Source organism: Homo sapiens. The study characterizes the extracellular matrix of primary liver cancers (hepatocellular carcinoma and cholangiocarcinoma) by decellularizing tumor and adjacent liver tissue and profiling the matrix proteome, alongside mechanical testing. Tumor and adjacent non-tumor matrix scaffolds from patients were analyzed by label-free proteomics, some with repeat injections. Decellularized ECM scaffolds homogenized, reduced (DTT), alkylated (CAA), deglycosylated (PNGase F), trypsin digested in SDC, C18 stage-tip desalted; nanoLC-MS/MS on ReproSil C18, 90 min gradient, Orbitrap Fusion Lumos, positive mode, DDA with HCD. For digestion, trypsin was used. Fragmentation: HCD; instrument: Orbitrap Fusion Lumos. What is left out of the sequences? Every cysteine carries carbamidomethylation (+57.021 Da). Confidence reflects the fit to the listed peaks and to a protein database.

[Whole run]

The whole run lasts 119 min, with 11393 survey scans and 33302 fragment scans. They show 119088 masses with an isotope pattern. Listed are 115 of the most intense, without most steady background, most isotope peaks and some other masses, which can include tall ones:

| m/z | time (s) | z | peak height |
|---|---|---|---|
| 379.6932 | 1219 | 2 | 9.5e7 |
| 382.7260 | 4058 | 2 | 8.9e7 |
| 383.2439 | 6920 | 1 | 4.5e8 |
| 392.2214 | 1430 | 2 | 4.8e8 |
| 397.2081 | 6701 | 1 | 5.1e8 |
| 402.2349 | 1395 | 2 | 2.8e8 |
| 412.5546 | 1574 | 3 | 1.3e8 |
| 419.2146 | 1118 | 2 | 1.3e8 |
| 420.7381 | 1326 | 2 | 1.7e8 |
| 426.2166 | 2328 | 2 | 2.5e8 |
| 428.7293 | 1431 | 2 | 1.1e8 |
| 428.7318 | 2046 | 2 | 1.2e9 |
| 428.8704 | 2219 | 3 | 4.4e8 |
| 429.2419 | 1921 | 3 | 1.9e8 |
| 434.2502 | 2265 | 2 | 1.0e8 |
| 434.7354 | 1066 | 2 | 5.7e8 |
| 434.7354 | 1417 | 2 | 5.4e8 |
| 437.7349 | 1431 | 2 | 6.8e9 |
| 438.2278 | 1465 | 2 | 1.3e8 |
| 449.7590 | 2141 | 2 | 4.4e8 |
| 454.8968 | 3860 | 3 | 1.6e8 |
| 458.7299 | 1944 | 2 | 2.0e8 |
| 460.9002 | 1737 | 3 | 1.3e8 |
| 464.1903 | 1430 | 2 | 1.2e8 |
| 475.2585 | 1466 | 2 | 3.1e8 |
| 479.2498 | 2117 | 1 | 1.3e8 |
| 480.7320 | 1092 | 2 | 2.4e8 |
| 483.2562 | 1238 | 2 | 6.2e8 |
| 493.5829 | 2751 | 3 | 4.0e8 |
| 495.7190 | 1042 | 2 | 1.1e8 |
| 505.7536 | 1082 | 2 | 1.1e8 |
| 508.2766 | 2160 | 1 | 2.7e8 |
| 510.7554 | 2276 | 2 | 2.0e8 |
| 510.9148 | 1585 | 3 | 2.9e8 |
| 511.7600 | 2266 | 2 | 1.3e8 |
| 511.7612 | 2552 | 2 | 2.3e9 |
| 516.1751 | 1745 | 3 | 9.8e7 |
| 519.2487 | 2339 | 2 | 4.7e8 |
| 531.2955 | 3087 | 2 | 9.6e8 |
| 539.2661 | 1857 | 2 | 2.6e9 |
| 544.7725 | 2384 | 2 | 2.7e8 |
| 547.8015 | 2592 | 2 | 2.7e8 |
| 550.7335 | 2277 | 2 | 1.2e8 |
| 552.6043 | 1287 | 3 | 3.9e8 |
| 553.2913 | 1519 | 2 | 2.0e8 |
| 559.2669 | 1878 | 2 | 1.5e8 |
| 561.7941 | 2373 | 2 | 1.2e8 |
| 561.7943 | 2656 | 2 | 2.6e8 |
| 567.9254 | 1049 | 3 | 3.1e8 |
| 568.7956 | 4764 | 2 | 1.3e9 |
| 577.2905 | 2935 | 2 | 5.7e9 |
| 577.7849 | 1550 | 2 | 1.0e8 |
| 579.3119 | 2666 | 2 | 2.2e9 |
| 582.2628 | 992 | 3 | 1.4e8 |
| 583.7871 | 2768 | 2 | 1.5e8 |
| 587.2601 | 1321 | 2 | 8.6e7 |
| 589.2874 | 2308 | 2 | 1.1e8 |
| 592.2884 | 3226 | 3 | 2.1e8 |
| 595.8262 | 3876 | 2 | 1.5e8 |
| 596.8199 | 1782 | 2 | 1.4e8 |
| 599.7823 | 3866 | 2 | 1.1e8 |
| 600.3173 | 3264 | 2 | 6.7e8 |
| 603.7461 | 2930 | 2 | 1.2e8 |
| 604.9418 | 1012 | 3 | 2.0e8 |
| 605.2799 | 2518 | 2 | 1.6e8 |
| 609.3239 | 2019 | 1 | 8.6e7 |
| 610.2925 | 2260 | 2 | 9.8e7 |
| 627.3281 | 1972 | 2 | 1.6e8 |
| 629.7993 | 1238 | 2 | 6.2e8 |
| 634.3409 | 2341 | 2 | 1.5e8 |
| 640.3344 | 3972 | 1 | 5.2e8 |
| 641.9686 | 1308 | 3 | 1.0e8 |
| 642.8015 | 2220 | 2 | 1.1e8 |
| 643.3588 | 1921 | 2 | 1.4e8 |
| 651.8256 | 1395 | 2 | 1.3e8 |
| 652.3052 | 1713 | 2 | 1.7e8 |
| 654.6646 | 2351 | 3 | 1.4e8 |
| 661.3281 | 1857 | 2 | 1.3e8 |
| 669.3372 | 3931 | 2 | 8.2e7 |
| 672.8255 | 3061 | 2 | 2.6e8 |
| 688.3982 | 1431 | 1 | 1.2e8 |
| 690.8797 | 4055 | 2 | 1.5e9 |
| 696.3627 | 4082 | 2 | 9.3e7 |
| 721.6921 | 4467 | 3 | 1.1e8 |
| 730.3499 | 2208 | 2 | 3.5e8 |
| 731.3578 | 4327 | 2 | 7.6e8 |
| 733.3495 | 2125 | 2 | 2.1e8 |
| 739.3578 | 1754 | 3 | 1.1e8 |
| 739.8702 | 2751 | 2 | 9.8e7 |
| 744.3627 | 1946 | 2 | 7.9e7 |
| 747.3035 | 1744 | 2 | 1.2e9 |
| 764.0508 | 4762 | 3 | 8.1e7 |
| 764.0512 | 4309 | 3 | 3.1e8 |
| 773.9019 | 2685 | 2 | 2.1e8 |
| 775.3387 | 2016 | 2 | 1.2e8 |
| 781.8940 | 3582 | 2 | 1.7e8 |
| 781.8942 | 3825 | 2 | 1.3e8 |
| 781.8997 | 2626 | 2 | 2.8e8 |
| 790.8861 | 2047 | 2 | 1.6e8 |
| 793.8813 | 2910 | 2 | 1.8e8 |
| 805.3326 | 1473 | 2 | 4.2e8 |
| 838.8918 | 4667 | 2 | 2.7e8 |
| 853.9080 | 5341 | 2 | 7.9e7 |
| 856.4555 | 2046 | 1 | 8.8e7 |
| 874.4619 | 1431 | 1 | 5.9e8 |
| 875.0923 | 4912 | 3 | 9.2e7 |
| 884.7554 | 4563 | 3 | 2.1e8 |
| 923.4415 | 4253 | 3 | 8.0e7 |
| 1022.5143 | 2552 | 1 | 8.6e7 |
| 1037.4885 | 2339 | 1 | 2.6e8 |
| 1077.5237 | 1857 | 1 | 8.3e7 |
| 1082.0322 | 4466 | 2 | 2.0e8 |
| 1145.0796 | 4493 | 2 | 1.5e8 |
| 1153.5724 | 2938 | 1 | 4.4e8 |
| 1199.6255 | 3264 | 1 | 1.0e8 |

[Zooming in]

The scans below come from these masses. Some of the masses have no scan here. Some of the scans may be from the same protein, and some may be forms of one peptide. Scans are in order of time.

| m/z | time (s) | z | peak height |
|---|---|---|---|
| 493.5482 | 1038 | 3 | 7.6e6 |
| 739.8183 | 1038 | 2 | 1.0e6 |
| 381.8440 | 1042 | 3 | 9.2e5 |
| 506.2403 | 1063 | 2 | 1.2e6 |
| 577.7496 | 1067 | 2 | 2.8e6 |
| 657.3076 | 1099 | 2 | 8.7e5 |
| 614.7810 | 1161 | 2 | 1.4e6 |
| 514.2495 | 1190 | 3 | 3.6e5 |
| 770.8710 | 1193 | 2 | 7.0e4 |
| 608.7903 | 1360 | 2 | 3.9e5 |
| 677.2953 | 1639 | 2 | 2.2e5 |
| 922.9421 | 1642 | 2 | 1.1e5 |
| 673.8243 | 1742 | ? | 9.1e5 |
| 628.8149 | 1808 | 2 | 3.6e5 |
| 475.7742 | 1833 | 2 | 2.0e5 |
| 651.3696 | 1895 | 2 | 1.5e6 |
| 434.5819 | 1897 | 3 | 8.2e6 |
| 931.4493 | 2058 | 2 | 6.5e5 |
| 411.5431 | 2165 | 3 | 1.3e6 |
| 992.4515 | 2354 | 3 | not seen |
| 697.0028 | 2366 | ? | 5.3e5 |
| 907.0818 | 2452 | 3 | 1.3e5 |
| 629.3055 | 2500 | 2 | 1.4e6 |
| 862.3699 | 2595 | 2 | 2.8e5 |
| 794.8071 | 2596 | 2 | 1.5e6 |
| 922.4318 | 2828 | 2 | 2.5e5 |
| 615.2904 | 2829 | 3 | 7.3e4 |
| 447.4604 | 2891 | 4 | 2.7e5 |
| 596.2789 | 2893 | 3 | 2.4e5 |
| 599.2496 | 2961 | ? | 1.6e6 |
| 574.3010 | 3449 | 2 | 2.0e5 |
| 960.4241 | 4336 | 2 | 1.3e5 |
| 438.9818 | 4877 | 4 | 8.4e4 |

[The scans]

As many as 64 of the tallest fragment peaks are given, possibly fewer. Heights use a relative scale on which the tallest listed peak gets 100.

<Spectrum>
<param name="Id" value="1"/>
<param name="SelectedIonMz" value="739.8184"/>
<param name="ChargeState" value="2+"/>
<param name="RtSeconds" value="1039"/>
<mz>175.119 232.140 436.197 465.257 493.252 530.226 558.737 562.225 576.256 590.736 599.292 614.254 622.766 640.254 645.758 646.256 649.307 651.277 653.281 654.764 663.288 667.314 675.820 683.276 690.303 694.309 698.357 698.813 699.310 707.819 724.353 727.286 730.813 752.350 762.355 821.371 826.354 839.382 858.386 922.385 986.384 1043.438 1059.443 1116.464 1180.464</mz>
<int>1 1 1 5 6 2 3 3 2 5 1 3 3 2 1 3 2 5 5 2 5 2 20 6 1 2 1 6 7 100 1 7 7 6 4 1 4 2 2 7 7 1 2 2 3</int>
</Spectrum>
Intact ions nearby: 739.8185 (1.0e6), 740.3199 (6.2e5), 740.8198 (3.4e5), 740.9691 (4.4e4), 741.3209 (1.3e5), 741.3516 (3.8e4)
Match: IGQGHCVSGM(ox)GM(ox)GR
Estimated confidence: 0.99
Matched peaks:
ion	m/z
y1	175.119
y2	232.140
y4	436.197
y6	640.254
y7	727.286
y8	826.354
y9	986.384
y10^2	562.225
y11	1180.464
y11^2	590.736
y12^2	654.764
y13^2	683.276
b5	493.252
b6	653.281
b7	752.350
b8	839.382
b10	1043.438
y6-64	576.256
y7-64	663.288
y8-64	762.355
y9-64	922.385
y10-64	1059.443
y10-64^2	530.226
y11-64	1116.464
y11-64^2	558.737
y12-64^2	622.766
y12-18^2	645.758
y12-17^2	646.256
y13-64^2	651.277
b8-18	821.371
a5	465.257
a7	724.353
p-64^2	707.819
p-18^2	730.813

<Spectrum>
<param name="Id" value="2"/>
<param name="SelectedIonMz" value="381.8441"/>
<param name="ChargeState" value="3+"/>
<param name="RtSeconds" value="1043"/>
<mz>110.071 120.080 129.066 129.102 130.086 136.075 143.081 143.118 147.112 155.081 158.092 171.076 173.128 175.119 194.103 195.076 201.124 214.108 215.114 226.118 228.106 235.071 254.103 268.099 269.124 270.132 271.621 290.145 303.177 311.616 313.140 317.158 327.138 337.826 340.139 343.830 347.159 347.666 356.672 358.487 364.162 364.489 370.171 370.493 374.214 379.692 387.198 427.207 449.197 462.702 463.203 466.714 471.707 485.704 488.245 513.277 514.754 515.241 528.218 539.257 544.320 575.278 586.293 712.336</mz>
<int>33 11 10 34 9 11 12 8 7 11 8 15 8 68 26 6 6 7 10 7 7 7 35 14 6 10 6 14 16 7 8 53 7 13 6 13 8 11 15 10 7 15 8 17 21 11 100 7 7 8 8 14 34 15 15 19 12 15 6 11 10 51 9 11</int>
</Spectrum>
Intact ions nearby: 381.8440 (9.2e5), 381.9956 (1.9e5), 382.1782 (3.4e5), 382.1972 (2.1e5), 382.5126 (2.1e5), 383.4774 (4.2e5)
Match: NPGYHSTPDR
Estimated confidence: 0.99
Matched peaks:
ion	m/z
y1	175.119
y2	290.145
y3	387.198
y3^2	194.103
y4	488.245
y5	575.278
y6	712.336
y6^2	356.672
y8^2	466.714
y9^2	515.241
y9^3	343.830
b3	269.124
y1-17	158.092
y3-17	370.171
y6-18^2	347.666
b2-17	195.076
int(PG)	155.081
immonium H	110.071
immonium Y	136.075

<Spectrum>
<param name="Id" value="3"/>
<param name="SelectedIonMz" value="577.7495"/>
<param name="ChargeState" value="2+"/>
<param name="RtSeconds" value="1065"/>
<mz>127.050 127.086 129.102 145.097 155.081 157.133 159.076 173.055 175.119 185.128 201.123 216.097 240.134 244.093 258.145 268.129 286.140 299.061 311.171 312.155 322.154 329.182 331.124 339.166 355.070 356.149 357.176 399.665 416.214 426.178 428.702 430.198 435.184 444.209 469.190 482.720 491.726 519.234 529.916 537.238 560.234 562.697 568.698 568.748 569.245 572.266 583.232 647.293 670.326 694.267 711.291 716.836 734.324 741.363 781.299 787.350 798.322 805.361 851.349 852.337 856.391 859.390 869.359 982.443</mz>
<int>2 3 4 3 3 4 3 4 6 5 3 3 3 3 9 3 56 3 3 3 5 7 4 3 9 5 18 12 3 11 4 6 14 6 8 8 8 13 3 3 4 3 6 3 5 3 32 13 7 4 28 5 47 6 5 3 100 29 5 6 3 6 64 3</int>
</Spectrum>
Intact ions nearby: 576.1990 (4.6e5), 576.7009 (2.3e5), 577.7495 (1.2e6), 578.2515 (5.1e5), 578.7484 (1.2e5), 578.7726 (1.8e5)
Match: GDIASQNM(ox)M(ox)R
Estimated confidence: 0.99
Matched peaks:
ion	m/z
y1	175.119
y2	322.154
y3	469.190
y4	583.232
y5	711.291
y5^2	356.149
y6	798.322
y6^2	399.665
y7	869.359
y7^2	435.184
y8	982.443
y8^2	491.726
b2	173.055
b3	286.140
b4	357.176
b5	444.209
b6	572.266
y4-64	519.234
y5-64	647.293
y5-17	694.267
y6-64	734.324
y6-17	781.299
y7-64	805.361
y7-18	851.349
y7-17	852.337
y7-18^2	426.178
y8-18^2	482.720
b3-18	268.129
b4-18	339.166
a3	258.145
a4	329.182
a5	416.214
p-18^2	568.748
int(IA-28)	157.133
int(AS)	159.076
int(IA)	185.128
int(SQ)	216.097

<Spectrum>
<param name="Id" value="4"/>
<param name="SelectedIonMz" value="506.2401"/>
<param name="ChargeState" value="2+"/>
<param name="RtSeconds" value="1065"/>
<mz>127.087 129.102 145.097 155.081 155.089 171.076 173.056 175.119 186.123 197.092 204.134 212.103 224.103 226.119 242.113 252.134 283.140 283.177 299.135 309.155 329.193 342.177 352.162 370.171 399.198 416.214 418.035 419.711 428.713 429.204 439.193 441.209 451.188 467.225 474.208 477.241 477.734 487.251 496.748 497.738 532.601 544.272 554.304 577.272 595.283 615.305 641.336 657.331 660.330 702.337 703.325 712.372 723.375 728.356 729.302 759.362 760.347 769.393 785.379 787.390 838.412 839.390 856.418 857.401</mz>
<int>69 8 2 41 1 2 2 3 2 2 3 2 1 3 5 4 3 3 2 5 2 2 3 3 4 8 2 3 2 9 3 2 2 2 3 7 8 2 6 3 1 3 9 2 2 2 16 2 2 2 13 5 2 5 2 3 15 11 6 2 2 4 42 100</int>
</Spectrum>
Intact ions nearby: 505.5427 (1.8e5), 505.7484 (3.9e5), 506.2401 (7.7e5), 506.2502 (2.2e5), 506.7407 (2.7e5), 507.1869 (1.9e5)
Match: GPPGPSGEEGK
Estimated confidence: 0.99
Matched peaks:
ion	m/z
y2	204.134
y7	703.325
y7^2	352.162
y8	760.347
y9	857.401
y9^2	429.204
y10^2	477.734
b2	155.081
b3	252.134
b4	309.155
y1-18	129.102
y2-18	186.123
y9-18	839.390
a2	127.087
int(GPS-18)	224.103
int(GPS)	242.113
int(GPSG)	299.135

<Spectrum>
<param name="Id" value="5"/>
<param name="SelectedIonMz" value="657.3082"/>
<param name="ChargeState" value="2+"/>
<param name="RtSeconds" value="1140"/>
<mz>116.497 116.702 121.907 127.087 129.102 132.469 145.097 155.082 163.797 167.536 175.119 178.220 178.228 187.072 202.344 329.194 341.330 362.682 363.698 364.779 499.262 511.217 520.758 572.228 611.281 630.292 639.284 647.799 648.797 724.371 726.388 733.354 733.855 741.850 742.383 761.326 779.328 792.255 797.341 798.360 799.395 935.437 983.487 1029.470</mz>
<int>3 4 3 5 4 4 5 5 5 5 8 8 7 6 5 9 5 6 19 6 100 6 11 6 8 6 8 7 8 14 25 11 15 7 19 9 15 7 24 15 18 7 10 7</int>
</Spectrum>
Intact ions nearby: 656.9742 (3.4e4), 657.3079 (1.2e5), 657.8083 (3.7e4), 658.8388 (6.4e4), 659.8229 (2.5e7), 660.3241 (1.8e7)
Match: GESGPSGPAGP(ox)TGAR
Estimated confidence: 0.45
Next best: GESGPSGP(ox)AGPTGAR (0.25)
Localization is not certain.
Matched peaks (top candidate):
ion	m/z
y1	175.119
y8	742.383
y9	799.395
y11	983.487
y12^2	520.758
b2	187.072
b7	572.228
b10	797.341
y5-18	499.262
y8-18	724.371
b10-18	779.328
p-17^2	648.797
int(GP-28)	127.087
int(GP)	155.082

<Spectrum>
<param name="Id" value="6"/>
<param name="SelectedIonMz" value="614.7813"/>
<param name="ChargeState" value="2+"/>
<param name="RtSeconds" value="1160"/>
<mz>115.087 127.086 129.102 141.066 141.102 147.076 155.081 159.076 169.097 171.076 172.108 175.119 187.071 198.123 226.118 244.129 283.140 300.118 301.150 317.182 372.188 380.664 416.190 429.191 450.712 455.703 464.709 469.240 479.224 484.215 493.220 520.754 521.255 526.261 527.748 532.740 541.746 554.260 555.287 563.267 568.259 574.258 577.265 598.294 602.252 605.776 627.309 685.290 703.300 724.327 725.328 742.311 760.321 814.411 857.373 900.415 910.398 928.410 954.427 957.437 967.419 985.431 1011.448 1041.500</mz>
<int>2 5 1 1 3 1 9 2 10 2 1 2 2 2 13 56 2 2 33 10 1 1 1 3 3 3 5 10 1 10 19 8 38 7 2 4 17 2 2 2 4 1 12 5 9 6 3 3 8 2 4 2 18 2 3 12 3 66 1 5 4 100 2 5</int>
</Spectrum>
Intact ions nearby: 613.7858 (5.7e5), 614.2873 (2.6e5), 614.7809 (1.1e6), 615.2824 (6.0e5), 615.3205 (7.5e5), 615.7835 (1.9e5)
Match: SGDRGETGPAGPAG
Estimated confidence: 0.99
Matched peaks:
ion	m/z
y2	147.076
y3	244.129
y4	301.150
y5	372.188
y6	469.240
y7	526.261
y8	627.309
b4	416.190
b6	602.252
b7	703.300
b8	760.321
b8^2	380.664
b9	857.373
b9^2	429.191
b10	928.410
b10^2	464.709
b11	985.431
b11^2	493.220
b12^2	541.746
b13^2	577.265
y3-18	226.118
y4-18	283.140
b7-18	685.290
b8-18	742.311
b10-18	910.398
b10-18^2	455.703
b11-18	967.419
b11-18^2	484.215
b12-18^2	532.740
b13-18^2	568.259
a6	574.258
a10	900.415
a11	957.437
p-18^2	605.776
int(GP-28)	127.086
int(TG-18)	141.066
int(PA-28)	141.102
int(GP)	155.081
int(TG)	159.076
int(PA)	169.097
int(GE)	187.071

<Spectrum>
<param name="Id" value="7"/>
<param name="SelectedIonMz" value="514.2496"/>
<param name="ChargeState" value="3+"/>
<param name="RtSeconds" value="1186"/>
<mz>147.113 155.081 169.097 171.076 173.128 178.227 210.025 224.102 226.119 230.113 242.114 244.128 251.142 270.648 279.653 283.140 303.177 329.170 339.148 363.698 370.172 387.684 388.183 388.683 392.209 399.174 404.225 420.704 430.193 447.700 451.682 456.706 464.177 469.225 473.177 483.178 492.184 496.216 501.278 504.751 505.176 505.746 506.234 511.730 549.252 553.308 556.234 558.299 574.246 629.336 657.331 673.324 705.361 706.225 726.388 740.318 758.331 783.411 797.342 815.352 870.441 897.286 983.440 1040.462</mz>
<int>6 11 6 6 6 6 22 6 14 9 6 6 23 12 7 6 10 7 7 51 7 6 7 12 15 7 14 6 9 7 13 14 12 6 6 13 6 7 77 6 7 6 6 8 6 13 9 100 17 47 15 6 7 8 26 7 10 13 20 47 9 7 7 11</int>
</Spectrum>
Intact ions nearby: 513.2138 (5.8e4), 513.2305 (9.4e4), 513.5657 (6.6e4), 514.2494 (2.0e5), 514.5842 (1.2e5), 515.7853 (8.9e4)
Match: DKGESGPSGPAGPTGAR
Estimated confidence: 0.99
Matched peaks:
ion	m/z
y3	303.177
y4	404.225
y5	501.278
y5^2	251.142
y6	558.299
y6^2	279.653
y7	629.336
y8	726.388
y8^2	363.698
y9	783.411
y9^2	392.209
y10	870.441
b2	244.128
b4	430.193
b6	574.246
b8	758.331
b9	815.352
b10^2	456.706
b11	983.440
b12	1040.462
y6-18^2	270.648
b2-18	226.119
b3-18	283.140
b6-18	556.234
b8-18	740.318
b9-18	797.342
b9-18^2	399.174
b10-18^2	447.700
b12-18^2	511.730
int(GP)	155.081
int(PA)	169.097
int(SGP-18)	224.102
int(TGA)	230.113
int(SGP)	242.114

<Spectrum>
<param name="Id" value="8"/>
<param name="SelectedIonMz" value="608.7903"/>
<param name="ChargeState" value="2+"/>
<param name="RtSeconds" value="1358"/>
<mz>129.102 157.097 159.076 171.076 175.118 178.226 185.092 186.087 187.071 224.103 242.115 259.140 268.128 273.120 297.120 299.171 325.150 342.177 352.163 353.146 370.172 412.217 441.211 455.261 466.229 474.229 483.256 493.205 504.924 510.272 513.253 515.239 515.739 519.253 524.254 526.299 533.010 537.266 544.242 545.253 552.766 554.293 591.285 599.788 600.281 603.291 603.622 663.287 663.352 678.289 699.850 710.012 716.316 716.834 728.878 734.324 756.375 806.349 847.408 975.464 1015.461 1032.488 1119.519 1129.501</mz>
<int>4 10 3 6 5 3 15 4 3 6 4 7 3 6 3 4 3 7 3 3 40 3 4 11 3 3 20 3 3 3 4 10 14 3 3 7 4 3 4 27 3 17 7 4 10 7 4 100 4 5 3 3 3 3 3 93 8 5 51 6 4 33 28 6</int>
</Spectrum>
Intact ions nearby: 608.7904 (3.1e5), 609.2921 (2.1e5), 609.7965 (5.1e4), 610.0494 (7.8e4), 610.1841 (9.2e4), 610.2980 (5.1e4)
Match: PSGQIAPSCGSR
Estimated confidence: 0.99
Matched peaks:
ion	m/z
y1	175.118
y6	663.287
y7	734.324
y8	847.408
y9	975.464
y10	1032.488
y11	1119.519
b2	185.092
b3	242.115
b4	370.172
b5	483.256
b6	554.293
y7-18	716.316
y10-17	1015.461
b3-18	224.103
b4-18	352.163
b4-17	353.146
b5-17	466.229
b6-17	537.266
a2	157.097
a4	342.177
a5	455.261
a6	526.299
p-18^2	599.788
p-17^2	600.281
int(GQ)	186.087
int(SGQ)	273.120
int(GQI)	299.171

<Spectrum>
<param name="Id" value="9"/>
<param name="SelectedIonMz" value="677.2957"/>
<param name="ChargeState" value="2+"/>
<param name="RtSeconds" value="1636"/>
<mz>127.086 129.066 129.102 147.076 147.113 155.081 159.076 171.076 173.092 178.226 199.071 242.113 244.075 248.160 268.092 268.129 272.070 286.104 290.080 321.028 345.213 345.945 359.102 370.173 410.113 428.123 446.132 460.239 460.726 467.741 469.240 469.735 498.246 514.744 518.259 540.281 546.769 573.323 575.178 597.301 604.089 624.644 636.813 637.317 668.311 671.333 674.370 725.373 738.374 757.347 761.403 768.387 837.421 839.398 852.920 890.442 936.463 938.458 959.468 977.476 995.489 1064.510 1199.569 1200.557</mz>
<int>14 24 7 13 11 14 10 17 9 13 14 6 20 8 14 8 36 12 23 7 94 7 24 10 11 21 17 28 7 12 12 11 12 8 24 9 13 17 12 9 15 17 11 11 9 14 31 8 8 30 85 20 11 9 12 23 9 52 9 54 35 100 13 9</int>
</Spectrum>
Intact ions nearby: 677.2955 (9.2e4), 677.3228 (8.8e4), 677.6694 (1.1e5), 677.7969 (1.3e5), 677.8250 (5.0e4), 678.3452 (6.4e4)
Match: ECSSESTLDPTK
Estimated confidence: 0.99
Matched peaks:
ion	m/z
y1	147.113
y2	248.160
y3	345.213
y4	460.239
y5	573.323
y6	674.370
y7	761.403
y8	890.442
y9	977.476
y10	1064.510
b2	290.080
y1-18	129.102
y9-18	959.468
b2-18	272.070
b3-18	359.102
b4-18	446.132
b5-18	575.178

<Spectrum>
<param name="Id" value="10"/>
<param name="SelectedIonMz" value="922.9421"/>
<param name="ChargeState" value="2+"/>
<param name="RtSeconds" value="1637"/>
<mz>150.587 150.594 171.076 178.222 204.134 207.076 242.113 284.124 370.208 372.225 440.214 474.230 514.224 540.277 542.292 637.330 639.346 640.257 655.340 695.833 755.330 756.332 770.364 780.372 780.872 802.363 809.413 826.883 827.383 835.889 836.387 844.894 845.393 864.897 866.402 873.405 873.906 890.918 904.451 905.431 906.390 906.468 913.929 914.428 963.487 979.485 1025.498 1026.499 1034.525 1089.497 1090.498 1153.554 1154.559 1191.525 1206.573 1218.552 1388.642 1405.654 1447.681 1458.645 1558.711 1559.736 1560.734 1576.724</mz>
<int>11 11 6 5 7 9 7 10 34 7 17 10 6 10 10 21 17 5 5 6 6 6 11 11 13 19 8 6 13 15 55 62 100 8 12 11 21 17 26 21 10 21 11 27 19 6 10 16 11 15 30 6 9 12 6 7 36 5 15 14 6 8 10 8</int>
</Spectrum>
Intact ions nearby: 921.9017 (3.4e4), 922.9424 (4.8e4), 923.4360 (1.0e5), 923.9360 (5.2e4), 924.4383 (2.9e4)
Match: VGP(ox)P(ox)GP(ox)SGNAGPP(ox)GPP(ox)GPAGK
Estimated confidence: 0.65
Next best: VGP(ox)P(ox)GP(ox)SGNAGPPGP(ox)P(ox)GPAGK (0.05)
Localization is not certain.
Matched peaks (top candidate):
ion	m/z
y2	204.134
y4	372.225
y6	542.292
y7	639.346
y9	809.413
y10	906.468
y11	963.487
y12	1034.525
y16	1405.654
y19^2	844.894
y20^2	873.405
b5	440.214
y16-17	1388.642
y18-17	1558.711
y19-18^2	835.889
y19-17^2	836.387
y20-17^2	864.897
p-18^2	913.929
p-17^2	914.428
int(GP(ox)P(ox))	284.124
y19^2 M+1	845.393
y20^2 M+1	873.906

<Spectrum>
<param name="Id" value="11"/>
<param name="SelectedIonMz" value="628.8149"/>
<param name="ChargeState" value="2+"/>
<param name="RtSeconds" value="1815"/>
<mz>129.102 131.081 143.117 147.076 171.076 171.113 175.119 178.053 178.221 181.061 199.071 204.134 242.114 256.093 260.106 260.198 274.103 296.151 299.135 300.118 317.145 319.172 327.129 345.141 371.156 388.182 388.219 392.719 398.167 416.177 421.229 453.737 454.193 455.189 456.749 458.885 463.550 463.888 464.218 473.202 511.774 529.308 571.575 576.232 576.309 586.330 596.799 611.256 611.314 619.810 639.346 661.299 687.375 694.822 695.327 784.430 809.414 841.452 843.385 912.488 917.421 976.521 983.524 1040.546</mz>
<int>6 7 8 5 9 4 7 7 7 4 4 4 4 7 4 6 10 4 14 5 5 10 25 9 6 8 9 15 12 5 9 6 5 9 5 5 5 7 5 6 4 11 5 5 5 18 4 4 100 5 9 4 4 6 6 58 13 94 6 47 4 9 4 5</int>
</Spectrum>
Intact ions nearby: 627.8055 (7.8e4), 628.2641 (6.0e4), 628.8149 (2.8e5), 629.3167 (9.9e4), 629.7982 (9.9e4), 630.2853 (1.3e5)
Match: ESGAAGPTGPIGSR
Estimated confidence: 0.99
Matched peaks:
ion	m/z
y1	175.119
y3	319.172
y5	529.308
y6	586.330
y7	687.375
y8	784.430
y8^2	392.719
y9	841.452
y9^2	421.229
y10	912.488
y10^2	456.749
y11	983.524
y12	1040.546
b3	274.103
b4	345.141
b5	416.177
b6	473.202
y12-18^2	511.774
b2-18	199.071
b3-18	256.093
b4-18	327.129
b5-18	398.167
b6-18	455.189
a4	317.145
a5	388.182
p-18^2	619.810
int(IG-28)	143.117
int(IG)	171.113

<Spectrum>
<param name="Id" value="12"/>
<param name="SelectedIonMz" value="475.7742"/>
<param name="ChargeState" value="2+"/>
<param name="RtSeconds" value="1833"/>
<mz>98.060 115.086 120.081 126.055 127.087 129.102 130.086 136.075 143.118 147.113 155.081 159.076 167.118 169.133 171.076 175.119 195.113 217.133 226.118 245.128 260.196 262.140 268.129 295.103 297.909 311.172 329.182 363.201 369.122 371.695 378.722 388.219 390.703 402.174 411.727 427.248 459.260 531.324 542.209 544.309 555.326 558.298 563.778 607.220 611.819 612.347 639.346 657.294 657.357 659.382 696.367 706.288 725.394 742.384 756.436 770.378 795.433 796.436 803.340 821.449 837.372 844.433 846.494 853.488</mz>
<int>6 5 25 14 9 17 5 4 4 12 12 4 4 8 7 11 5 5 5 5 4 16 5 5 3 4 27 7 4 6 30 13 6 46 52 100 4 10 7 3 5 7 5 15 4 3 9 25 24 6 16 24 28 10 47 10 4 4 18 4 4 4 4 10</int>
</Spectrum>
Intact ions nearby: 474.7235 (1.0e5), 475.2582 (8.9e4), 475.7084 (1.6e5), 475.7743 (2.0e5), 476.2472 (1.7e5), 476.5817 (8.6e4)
Match: PPPQAALTR
Estimated confidence: 0.99
Matched peaks:
ion	m/z
y1	175.119
y5	531.324
y6	659.382
y7	756.436
y7^2	378.722
y8	853.488
y8^2	427.248
b2	195.113
a2	167.118

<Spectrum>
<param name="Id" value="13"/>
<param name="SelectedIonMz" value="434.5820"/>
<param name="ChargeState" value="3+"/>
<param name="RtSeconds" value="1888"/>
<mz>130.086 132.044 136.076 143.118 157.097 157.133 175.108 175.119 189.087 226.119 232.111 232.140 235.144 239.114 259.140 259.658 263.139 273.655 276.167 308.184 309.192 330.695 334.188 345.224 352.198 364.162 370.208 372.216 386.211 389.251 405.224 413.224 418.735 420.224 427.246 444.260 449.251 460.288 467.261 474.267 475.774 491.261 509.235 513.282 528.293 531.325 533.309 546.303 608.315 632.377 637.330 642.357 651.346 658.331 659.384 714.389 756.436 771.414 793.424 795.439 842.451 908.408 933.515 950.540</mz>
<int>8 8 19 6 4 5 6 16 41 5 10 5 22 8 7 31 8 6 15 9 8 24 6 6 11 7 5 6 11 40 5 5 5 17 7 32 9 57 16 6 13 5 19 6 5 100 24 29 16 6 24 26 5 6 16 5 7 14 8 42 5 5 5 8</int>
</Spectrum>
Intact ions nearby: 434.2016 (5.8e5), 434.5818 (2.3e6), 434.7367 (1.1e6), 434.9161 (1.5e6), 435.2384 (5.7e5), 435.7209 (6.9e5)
Compared with scan 12, this peptide measures about 351.19 Da heavier. Shared peaks include scan 12's y1, y5, y6, y7 and y8^2. Shifted by that mass: that scan's b2 to 546.303 (b5 here).
Match: ITHPPPQAALTR
Estimated confidence: 0.99
Matched peaks:
ion	m/z
y1	175.119
y2	276.167
y3	389.251
y4	460.288
y5	531.325
y6	659.384
y7	756.436
y8^2	427.246
y9	950.540
y9^2	475.774
b3	352.198
b4	449.251
b5	546.303
b5^2	273.655
b7	771.414
b7^2	386.211
b8	842.451
y2-17	259.140
y6-17	642.357
y7-17^2	370.208
y8-17^2	418.735
y9-17	933.515
y9-17^2	467.261
b3-18	334.188
b5-18	528.293
int(PQ)	226.119
int(TH)	239.114
int(PPPQ)	420.224
int(PPPQA)	491.261

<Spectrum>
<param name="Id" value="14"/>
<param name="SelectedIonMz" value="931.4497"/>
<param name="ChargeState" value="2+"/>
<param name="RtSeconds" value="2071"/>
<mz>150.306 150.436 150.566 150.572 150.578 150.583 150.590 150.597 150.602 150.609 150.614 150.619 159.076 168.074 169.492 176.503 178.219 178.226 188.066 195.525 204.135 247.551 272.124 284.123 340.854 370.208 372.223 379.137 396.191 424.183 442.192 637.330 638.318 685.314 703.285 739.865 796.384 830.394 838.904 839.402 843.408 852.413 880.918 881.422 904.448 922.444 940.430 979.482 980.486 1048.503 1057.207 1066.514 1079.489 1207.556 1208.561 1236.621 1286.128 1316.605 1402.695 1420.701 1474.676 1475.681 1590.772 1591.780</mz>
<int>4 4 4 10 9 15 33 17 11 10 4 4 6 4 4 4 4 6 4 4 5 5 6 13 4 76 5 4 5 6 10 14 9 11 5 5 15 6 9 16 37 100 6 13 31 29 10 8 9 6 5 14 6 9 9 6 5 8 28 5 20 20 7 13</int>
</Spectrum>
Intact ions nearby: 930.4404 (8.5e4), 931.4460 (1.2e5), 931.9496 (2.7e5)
Match: TGP(ox)P(ox)GPSGISGPP(ox)GP(ox)P(ox)GPAGK
Estimated confidence: 0.60
Next best: TGP(ox)P(ox)GPSGISGP(ox)P(ox)GPP(ox)GPAGK (0.05)
Localization is not certain.
Matched peaks (top candidate):
ion	m/z
y2	204.135
y4	372.223
y11	979.482
y12	1066.514
y14	1236.621
y16	1420.701
y18	1590.772
y19^2	852.413
y20^2	880.918
b2	159.076
b3	272.124
b5	442.192
b9	796.384
b11	940.430
b14	1207.556
y7-17	638.318
y12-18	1048.503
y16-18	1402.695
y19-18^2	843.408
b5-18	424.183
p-18^2	922.444
int(GP(ox)P(ox))	284.123
y11 M+1	980.486
b14 M+1	1208.561
y18 M+1	1591.780

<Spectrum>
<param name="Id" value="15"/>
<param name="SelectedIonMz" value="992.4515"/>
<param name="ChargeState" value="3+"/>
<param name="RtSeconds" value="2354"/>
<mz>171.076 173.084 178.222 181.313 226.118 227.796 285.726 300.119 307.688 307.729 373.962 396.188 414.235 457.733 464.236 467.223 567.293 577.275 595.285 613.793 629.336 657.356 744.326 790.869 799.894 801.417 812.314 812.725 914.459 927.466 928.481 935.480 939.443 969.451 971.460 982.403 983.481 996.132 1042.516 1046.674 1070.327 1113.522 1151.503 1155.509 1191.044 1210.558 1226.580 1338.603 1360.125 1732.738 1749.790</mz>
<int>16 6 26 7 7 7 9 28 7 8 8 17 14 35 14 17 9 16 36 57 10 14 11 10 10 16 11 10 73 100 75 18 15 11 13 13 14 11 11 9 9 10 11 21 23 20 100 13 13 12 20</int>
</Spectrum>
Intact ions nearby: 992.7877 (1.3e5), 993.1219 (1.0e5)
Match: GPP(ox)GAAGAP(ox)GP(ox)QGFQGPAGEP(ox)GEP(ox)GQTGPAGAR
Estimated confidence: 0.30
Next best: GP(ox)PGAAGAP(ox)GP(ox)QGFQGPAGEP(ox)GEP(ox)GQTGPAGAR (0.10)
Localization is not certain.
Matched peaks (top candidate):
ion	m/z
y7	629.336
y10	927.466
y10^2	464.236
y12	1113.522
y13	1226.580
y13^2	613.793
y17^2	790.869
y25^2	1191.044
b5	396.188
b6	467.223
b8	595.285
b14	1210.558
b15	1338.603
b20	1749.790
b8-18	577.275
b20-17	1732.738
a8	567.293
int(P(ox)G)	171.076
int(GPA)	226.118
int(GEP(ox))	300.119

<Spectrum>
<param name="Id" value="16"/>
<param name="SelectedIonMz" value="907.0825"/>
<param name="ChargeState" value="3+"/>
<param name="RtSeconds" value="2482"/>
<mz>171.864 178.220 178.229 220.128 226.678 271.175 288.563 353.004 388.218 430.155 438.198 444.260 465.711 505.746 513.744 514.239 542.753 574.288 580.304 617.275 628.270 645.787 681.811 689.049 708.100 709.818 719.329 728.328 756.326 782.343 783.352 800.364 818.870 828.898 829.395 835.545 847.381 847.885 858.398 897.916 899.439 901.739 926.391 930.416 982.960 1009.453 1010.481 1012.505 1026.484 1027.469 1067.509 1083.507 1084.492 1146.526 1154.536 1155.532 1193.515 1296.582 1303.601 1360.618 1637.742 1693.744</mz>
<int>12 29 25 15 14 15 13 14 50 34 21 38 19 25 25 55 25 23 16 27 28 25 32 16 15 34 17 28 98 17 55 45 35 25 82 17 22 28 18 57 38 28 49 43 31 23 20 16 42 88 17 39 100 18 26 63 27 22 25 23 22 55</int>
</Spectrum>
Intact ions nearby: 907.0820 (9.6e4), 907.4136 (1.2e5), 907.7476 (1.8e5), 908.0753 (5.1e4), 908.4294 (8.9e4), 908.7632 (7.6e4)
Match: GAP(ox)GDRGEP(ox)GPP(ox)GPAGFAGPP(ox)GADGQP(ox)GAK
Estimated confidence: 0.35
Matched peaks:
ion	m/z
y4	388.218
y11	1026.484
y11^2	513.744
y12	1083.507
y13	1154.536
b8	756.326
b10	926.391
b13	1193.515
b14^2	645.787
b16^2	709.818
b17^2	783.352
b18^2	818.870
b19	1693.744
b19^2	847.381
y11-17	1009.453
a8	728.328
int(P(ox)GPP(ox)G)	438.198
int(P(ox)GDRGE)	628.270
b19^2 M+1	847.885

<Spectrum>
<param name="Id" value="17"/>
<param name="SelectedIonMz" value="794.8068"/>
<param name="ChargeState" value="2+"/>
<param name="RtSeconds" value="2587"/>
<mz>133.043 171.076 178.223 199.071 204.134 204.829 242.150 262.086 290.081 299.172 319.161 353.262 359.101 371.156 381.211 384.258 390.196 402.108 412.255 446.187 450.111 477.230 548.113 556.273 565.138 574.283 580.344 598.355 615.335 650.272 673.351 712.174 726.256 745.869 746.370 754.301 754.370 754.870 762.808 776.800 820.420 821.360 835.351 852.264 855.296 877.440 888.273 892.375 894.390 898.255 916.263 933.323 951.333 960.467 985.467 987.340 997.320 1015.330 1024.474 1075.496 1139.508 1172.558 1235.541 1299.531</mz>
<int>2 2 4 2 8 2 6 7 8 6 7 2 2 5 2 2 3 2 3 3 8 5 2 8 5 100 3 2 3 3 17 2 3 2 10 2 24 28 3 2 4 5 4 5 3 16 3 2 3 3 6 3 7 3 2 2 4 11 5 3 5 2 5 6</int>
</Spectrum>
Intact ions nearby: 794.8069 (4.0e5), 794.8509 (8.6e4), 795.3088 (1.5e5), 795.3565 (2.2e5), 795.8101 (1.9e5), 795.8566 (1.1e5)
Match: CECDM(ox)GFVPSADGK
Estimated confidence: 0.99
Matched peaks:
ion	m/z
y2	204.134
y3	319.161
y4	390.196
y5	477.230
y6	574.283
y7	673.351
y8	820.420
y9	877.440
y10	1024.474
y11	1139.508
y12	1299.531
y12^2	650.272
b2	290.081
b3	450.111
b4	565.138
b5	712.174
b7	916.263
b8	1015.330
y6-18	556.273
y12-64	1235.541
b7-64	852.264
b7-18	898.255
b8-64	951.333
b8-18	997.320
a1	133.043
a2	262.086
a7	888.273
a8	987.340
p-64^2	762.808
int(PSAD)	371.156

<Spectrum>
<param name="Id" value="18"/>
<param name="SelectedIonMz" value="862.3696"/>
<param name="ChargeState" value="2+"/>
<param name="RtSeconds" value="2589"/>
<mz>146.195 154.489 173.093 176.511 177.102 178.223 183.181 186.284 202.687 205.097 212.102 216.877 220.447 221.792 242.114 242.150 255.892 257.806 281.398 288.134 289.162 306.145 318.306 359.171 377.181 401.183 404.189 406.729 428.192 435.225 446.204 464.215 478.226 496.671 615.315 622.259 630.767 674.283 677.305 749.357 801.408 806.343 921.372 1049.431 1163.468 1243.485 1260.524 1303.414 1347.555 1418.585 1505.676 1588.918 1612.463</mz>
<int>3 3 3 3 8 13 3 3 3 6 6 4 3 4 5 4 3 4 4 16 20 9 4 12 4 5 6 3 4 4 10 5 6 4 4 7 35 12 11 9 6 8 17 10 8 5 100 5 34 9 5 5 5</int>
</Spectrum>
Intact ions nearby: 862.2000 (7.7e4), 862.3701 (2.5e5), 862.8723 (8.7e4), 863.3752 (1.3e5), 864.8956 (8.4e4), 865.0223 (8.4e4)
Match: GFTASPNQDECLDNR
Estimated confidence: 0.99
Matched peaks:
ion	m/z
y2	289.162
y3	404.189
y5	677.305
y6	806.343
y7	921.372
y8	1049.431
y9	1163.468
y10	1260.524
y10^2	630.767
y11	1347.555
y11^2	674.283
y12	1418.585
b2	205.097
b3	306.145
b4	377.181
b5	464.215
y10-17^2	622.259
b3-18	288.134
b4-18	359.171
b5-18	446.204
a2	177.102
int(TA)	173.093
int(PN)	212.102

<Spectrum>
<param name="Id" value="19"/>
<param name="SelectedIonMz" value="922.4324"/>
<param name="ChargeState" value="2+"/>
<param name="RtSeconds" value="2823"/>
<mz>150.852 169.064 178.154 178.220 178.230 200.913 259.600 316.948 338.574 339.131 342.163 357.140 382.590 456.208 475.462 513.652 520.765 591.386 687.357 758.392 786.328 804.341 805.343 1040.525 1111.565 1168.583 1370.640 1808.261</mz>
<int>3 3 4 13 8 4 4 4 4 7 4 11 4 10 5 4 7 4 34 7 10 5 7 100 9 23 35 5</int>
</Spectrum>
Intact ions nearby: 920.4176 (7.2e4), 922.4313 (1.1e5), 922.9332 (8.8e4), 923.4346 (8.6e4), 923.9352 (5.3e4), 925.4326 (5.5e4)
Match: N(deam)ATSVDSGAPGGAAPGGPGFR
Estimated confidence: 0.90
Matched peaks:
ion	m/z
y7	687.357
y8	758.392
y12	1040.525
y12^2	520.765
y13	1111.565
y14	1168.583
y16	1370.640
b9	804.341
b4-18	357.140
b5-18	456.208
b9-18	786.328

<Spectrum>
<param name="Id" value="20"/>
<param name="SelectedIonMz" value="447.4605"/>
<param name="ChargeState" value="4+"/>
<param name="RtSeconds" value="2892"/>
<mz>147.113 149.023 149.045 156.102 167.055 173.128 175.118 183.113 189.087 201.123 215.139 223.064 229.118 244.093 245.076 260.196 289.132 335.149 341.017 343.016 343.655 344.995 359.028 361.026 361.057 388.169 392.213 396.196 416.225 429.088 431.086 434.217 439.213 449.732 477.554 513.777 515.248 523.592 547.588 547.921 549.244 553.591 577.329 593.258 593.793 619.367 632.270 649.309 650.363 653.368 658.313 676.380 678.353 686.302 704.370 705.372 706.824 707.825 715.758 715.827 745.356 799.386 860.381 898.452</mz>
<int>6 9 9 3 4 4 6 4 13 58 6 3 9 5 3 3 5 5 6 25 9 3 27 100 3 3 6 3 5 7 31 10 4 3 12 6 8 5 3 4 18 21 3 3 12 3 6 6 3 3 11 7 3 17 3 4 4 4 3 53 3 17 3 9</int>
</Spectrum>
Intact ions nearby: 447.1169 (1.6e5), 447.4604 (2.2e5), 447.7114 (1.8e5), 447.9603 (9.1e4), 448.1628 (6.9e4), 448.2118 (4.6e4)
Match: GADIDECKVIHDVCR
Estimated confidence: 0.99
Matched peaks:
ion	m/z
y1	175.118
y2	335.149
y3	434.217
y4	549.244
y5	686.302
y5^2	343.655
y6	799.386
y7	898.452
y7^2	449.732
y8^2	513.777
y9^2	593.793
y9^3	396.196
y10^2	658.313
y10^3	439.213
y11^2	715.827
y11^3	477.554
y12^3	515.248
y13^3	553.591
b3	244.093
y10-18^2	649.309
y11-18^2	706.824

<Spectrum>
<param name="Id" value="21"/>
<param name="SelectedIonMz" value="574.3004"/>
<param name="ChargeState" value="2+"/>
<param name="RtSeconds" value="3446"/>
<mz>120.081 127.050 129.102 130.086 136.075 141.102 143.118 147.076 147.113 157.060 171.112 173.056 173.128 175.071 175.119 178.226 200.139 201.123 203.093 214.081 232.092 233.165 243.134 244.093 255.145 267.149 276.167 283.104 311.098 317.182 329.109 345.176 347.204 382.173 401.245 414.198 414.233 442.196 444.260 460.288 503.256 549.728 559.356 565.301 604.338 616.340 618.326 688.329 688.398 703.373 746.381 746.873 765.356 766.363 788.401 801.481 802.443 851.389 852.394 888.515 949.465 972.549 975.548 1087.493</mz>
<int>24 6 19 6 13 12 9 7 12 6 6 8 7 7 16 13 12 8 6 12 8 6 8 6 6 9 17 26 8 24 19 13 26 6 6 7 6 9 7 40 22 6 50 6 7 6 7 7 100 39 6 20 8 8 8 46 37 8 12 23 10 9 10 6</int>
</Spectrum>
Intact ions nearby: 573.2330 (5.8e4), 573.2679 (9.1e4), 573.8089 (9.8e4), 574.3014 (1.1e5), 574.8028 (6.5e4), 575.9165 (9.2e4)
Match: GDSSLEVLATR
Estimated confidence: 0.99
Matched peaks:
ion	m/z
y1	175.119
y2	276.167
y3	347.204
y4	460.288
y5	559.356
y6	688.398
y7	801.481
y7^2	401.245
y8	888.515
y9	975.548
b2	173.056
b4-18	329.109
b5-18	442.196
a3	232.092
p-18^2	565.301
int(SS-28)	147.076
int(SS-18)	157.060
int(SL-28)	173.128
int(SS)	175.071
int(SL)	201.123
int(LE)	243.134

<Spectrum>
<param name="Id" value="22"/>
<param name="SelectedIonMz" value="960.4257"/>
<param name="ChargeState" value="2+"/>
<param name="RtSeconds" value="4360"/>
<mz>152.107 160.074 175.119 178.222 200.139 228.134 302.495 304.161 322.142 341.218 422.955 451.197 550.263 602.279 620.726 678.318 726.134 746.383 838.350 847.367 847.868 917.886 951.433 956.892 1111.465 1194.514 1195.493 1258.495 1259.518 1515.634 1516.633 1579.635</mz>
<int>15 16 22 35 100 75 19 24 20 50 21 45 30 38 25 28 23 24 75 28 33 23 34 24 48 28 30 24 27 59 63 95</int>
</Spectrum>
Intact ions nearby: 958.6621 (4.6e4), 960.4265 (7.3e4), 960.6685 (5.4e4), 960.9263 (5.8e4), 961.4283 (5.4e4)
Match: NLIGTYM(ox)CICGPGYQ(deam)R
Estimated confidence: 0.98
Matched peaks:
ion	m/z
y1	175.119
y2	304.161
y6	678.318
y7	838.350
y8	951.433
y9	1111.465
y10	1258.495
y13	1579.635
b2	228.134
b3	341.218
y13-64	1515.634
a2	200.139
int(GTY)	322.142
y13-64 M+1	1516.633

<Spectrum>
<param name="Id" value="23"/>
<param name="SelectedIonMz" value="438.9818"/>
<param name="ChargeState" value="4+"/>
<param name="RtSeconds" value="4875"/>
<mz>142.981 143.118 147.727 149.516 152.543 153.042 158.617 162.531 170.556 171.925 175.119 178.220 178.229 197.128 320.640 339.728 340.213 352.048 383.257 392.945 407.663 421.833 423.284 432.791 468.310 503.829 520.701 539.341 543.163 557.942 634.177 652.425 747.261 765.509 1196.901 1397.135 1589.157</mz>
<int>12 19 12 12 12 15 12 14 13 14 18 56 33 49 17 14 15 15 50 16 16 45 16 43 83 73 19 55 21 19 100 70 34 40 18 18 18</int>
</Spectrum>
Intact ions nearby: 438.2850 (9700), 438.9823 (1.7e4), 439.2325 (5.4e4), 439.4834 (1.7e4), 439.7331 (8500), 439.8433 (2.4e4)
Match: ADGDCDLAAVILHVKR
Estimated confidence: 0.99
Matched peaks:
ion	m/z
y1	175.119
y4	539.341
y5	652.425
y6	765.509
y6^2	383.257
y7^2	432.791
y8^2	468.310
y9^2	503.829
b6	634.177
b7	747.261

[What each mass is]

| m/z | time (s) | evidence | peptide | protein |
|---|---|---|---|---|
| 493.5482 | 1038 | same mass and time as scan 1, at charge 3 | IGQGHCVSGM(ox)GM(ox)GR | FBN1 |
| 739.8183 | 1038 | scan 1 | IGQGHCVSGM(ox)GM(ox)GR | FBN1 |
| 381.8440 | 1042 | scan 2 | NPGYHSTPDR | FBN1 |
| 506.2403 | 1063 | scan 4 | GPPGPSGEEGK | COL1A2 |
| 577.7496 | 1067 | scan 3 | GDIASQNM(ox)M(ox)R | COL12A1 |
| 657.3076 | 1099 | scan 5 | GESGPSGPAGP(ox)TGAR (only a guess) | COL1A1, if the peptide is right |
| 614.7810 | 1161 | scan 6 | SGDRGETGPAGPAG | COL1A1 |
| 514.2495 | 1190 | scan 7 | DKGESGPSGPAGPTGAR | COL1A1 |
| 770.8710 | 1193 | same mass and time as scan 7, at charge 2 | DKGESGPSGPAGPTGAR | COL1A1 |
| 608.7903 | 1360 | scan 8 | PSGQIAPSCGSR | FBN1 |
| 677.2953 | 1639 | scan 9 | ECSSESTLDPTK | FBN1 |
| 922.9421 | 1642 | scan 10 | VGP(ox)P(ox)GP(ox)SGNAGPP(ox)GPP(ox)GPAGK (uncertain) | COL1A1, if the peptide is right |
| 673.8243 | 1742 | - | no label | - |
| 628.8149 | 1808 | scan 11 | ESGAAGPTGPIGSR | COL1A2 |
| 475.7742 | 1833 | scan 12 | PPPQAALTR | INHBE |
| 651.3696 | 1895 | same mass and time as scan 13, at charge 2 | ITHPPPQAALTR | INHBE |
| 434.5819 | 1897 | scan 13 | ITHPPPQAALTR | INHBE |
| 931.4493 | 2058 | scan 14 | TGP(ox)P(ox)GPSGISGPP(ox)GP(ox)P(ox)GPAGK (uncertain) | COL1A2, if the peptide is right |
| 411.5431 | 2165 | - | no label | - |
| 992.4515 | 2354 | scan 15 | GPP(ox)GAAGAP(ox)GP(ox)QGFQGPAGEP(ox)GEP(ox)GQTGPAGAR (only a guess) | COL1A2, if the peptide is right |
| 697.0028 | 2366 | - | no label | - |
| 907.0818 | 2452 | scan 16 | GAP(ox)GDRGEP(ox)GPP(ox)GPAGFAGPP(ox)GADGQP(ox)GAK (only a guess) | COL1A1, if the peptide is right |
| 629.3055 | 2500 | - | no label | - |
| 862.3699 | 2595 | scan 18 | GFTASPNQDECLDNR | FBN1 |
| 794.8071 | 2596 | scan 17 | CECDM(ox)GFVPSADGK | FBN1 |
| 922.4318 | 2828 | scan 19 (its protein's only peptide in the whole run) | N(deam)ATSVDSGAPGGAAPGGPGFR | LTBP4 (rests on one peptide) |
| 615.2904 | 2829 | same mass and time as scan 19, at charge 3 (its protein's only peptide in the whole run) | N(deam)ATSVDSGAPGGAAPGGPGFR | LTBP4 (rests on one peptide) |
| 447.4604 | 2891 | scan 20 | GADIDECKVIHDVCR | FBN1 |
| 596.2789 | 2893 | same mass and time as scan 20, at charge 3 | GADIDECKVIHDVCR | FBN1 |
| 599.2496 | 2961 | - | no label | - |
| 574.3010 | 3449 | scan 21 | GDSSLEVLATR | PDLIM2 |
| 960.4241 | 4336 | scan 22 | NLIGTYM(ox)CICGPGYQ(deam)R | FBN1 |
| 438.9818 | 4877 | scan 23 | ADGDCDLAAVILHVKR | CCL28 |

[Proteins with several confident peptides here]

- Scans 1, 2, 8, 9, 17, 18, 20 and 22: 8 peptides of Fibrillin-1 (FBN1, P35555). These scans cover residues 103-114, 831-842, 1183-1192, 1429-1442, 2267-2282, 2321-2335, 2400-2414 and 2681-2694 of its 2871 residues.
- Scans 4 and 11: 2 peptides of Collagen alpha-2(I) chain (COL1A2, P08123). These scans cover residues 370-380 and 596-609 of its 1366 residues. Scans 14 and 15 may belong here too.
- Scans 6 and 7: 2 peptides of Collagen alpha-1(I) chain (COL1A1, P02452). These scans cover residues 780-796 and 1063-1076 of its 1464 residues. Scans 5, 10 and 16 may belong here too.
- Scans 12 and 13: 2 peptides of Inhibin beta E chain (INHBE, P58166). These scans cover residues 63-74 of its 350 residues.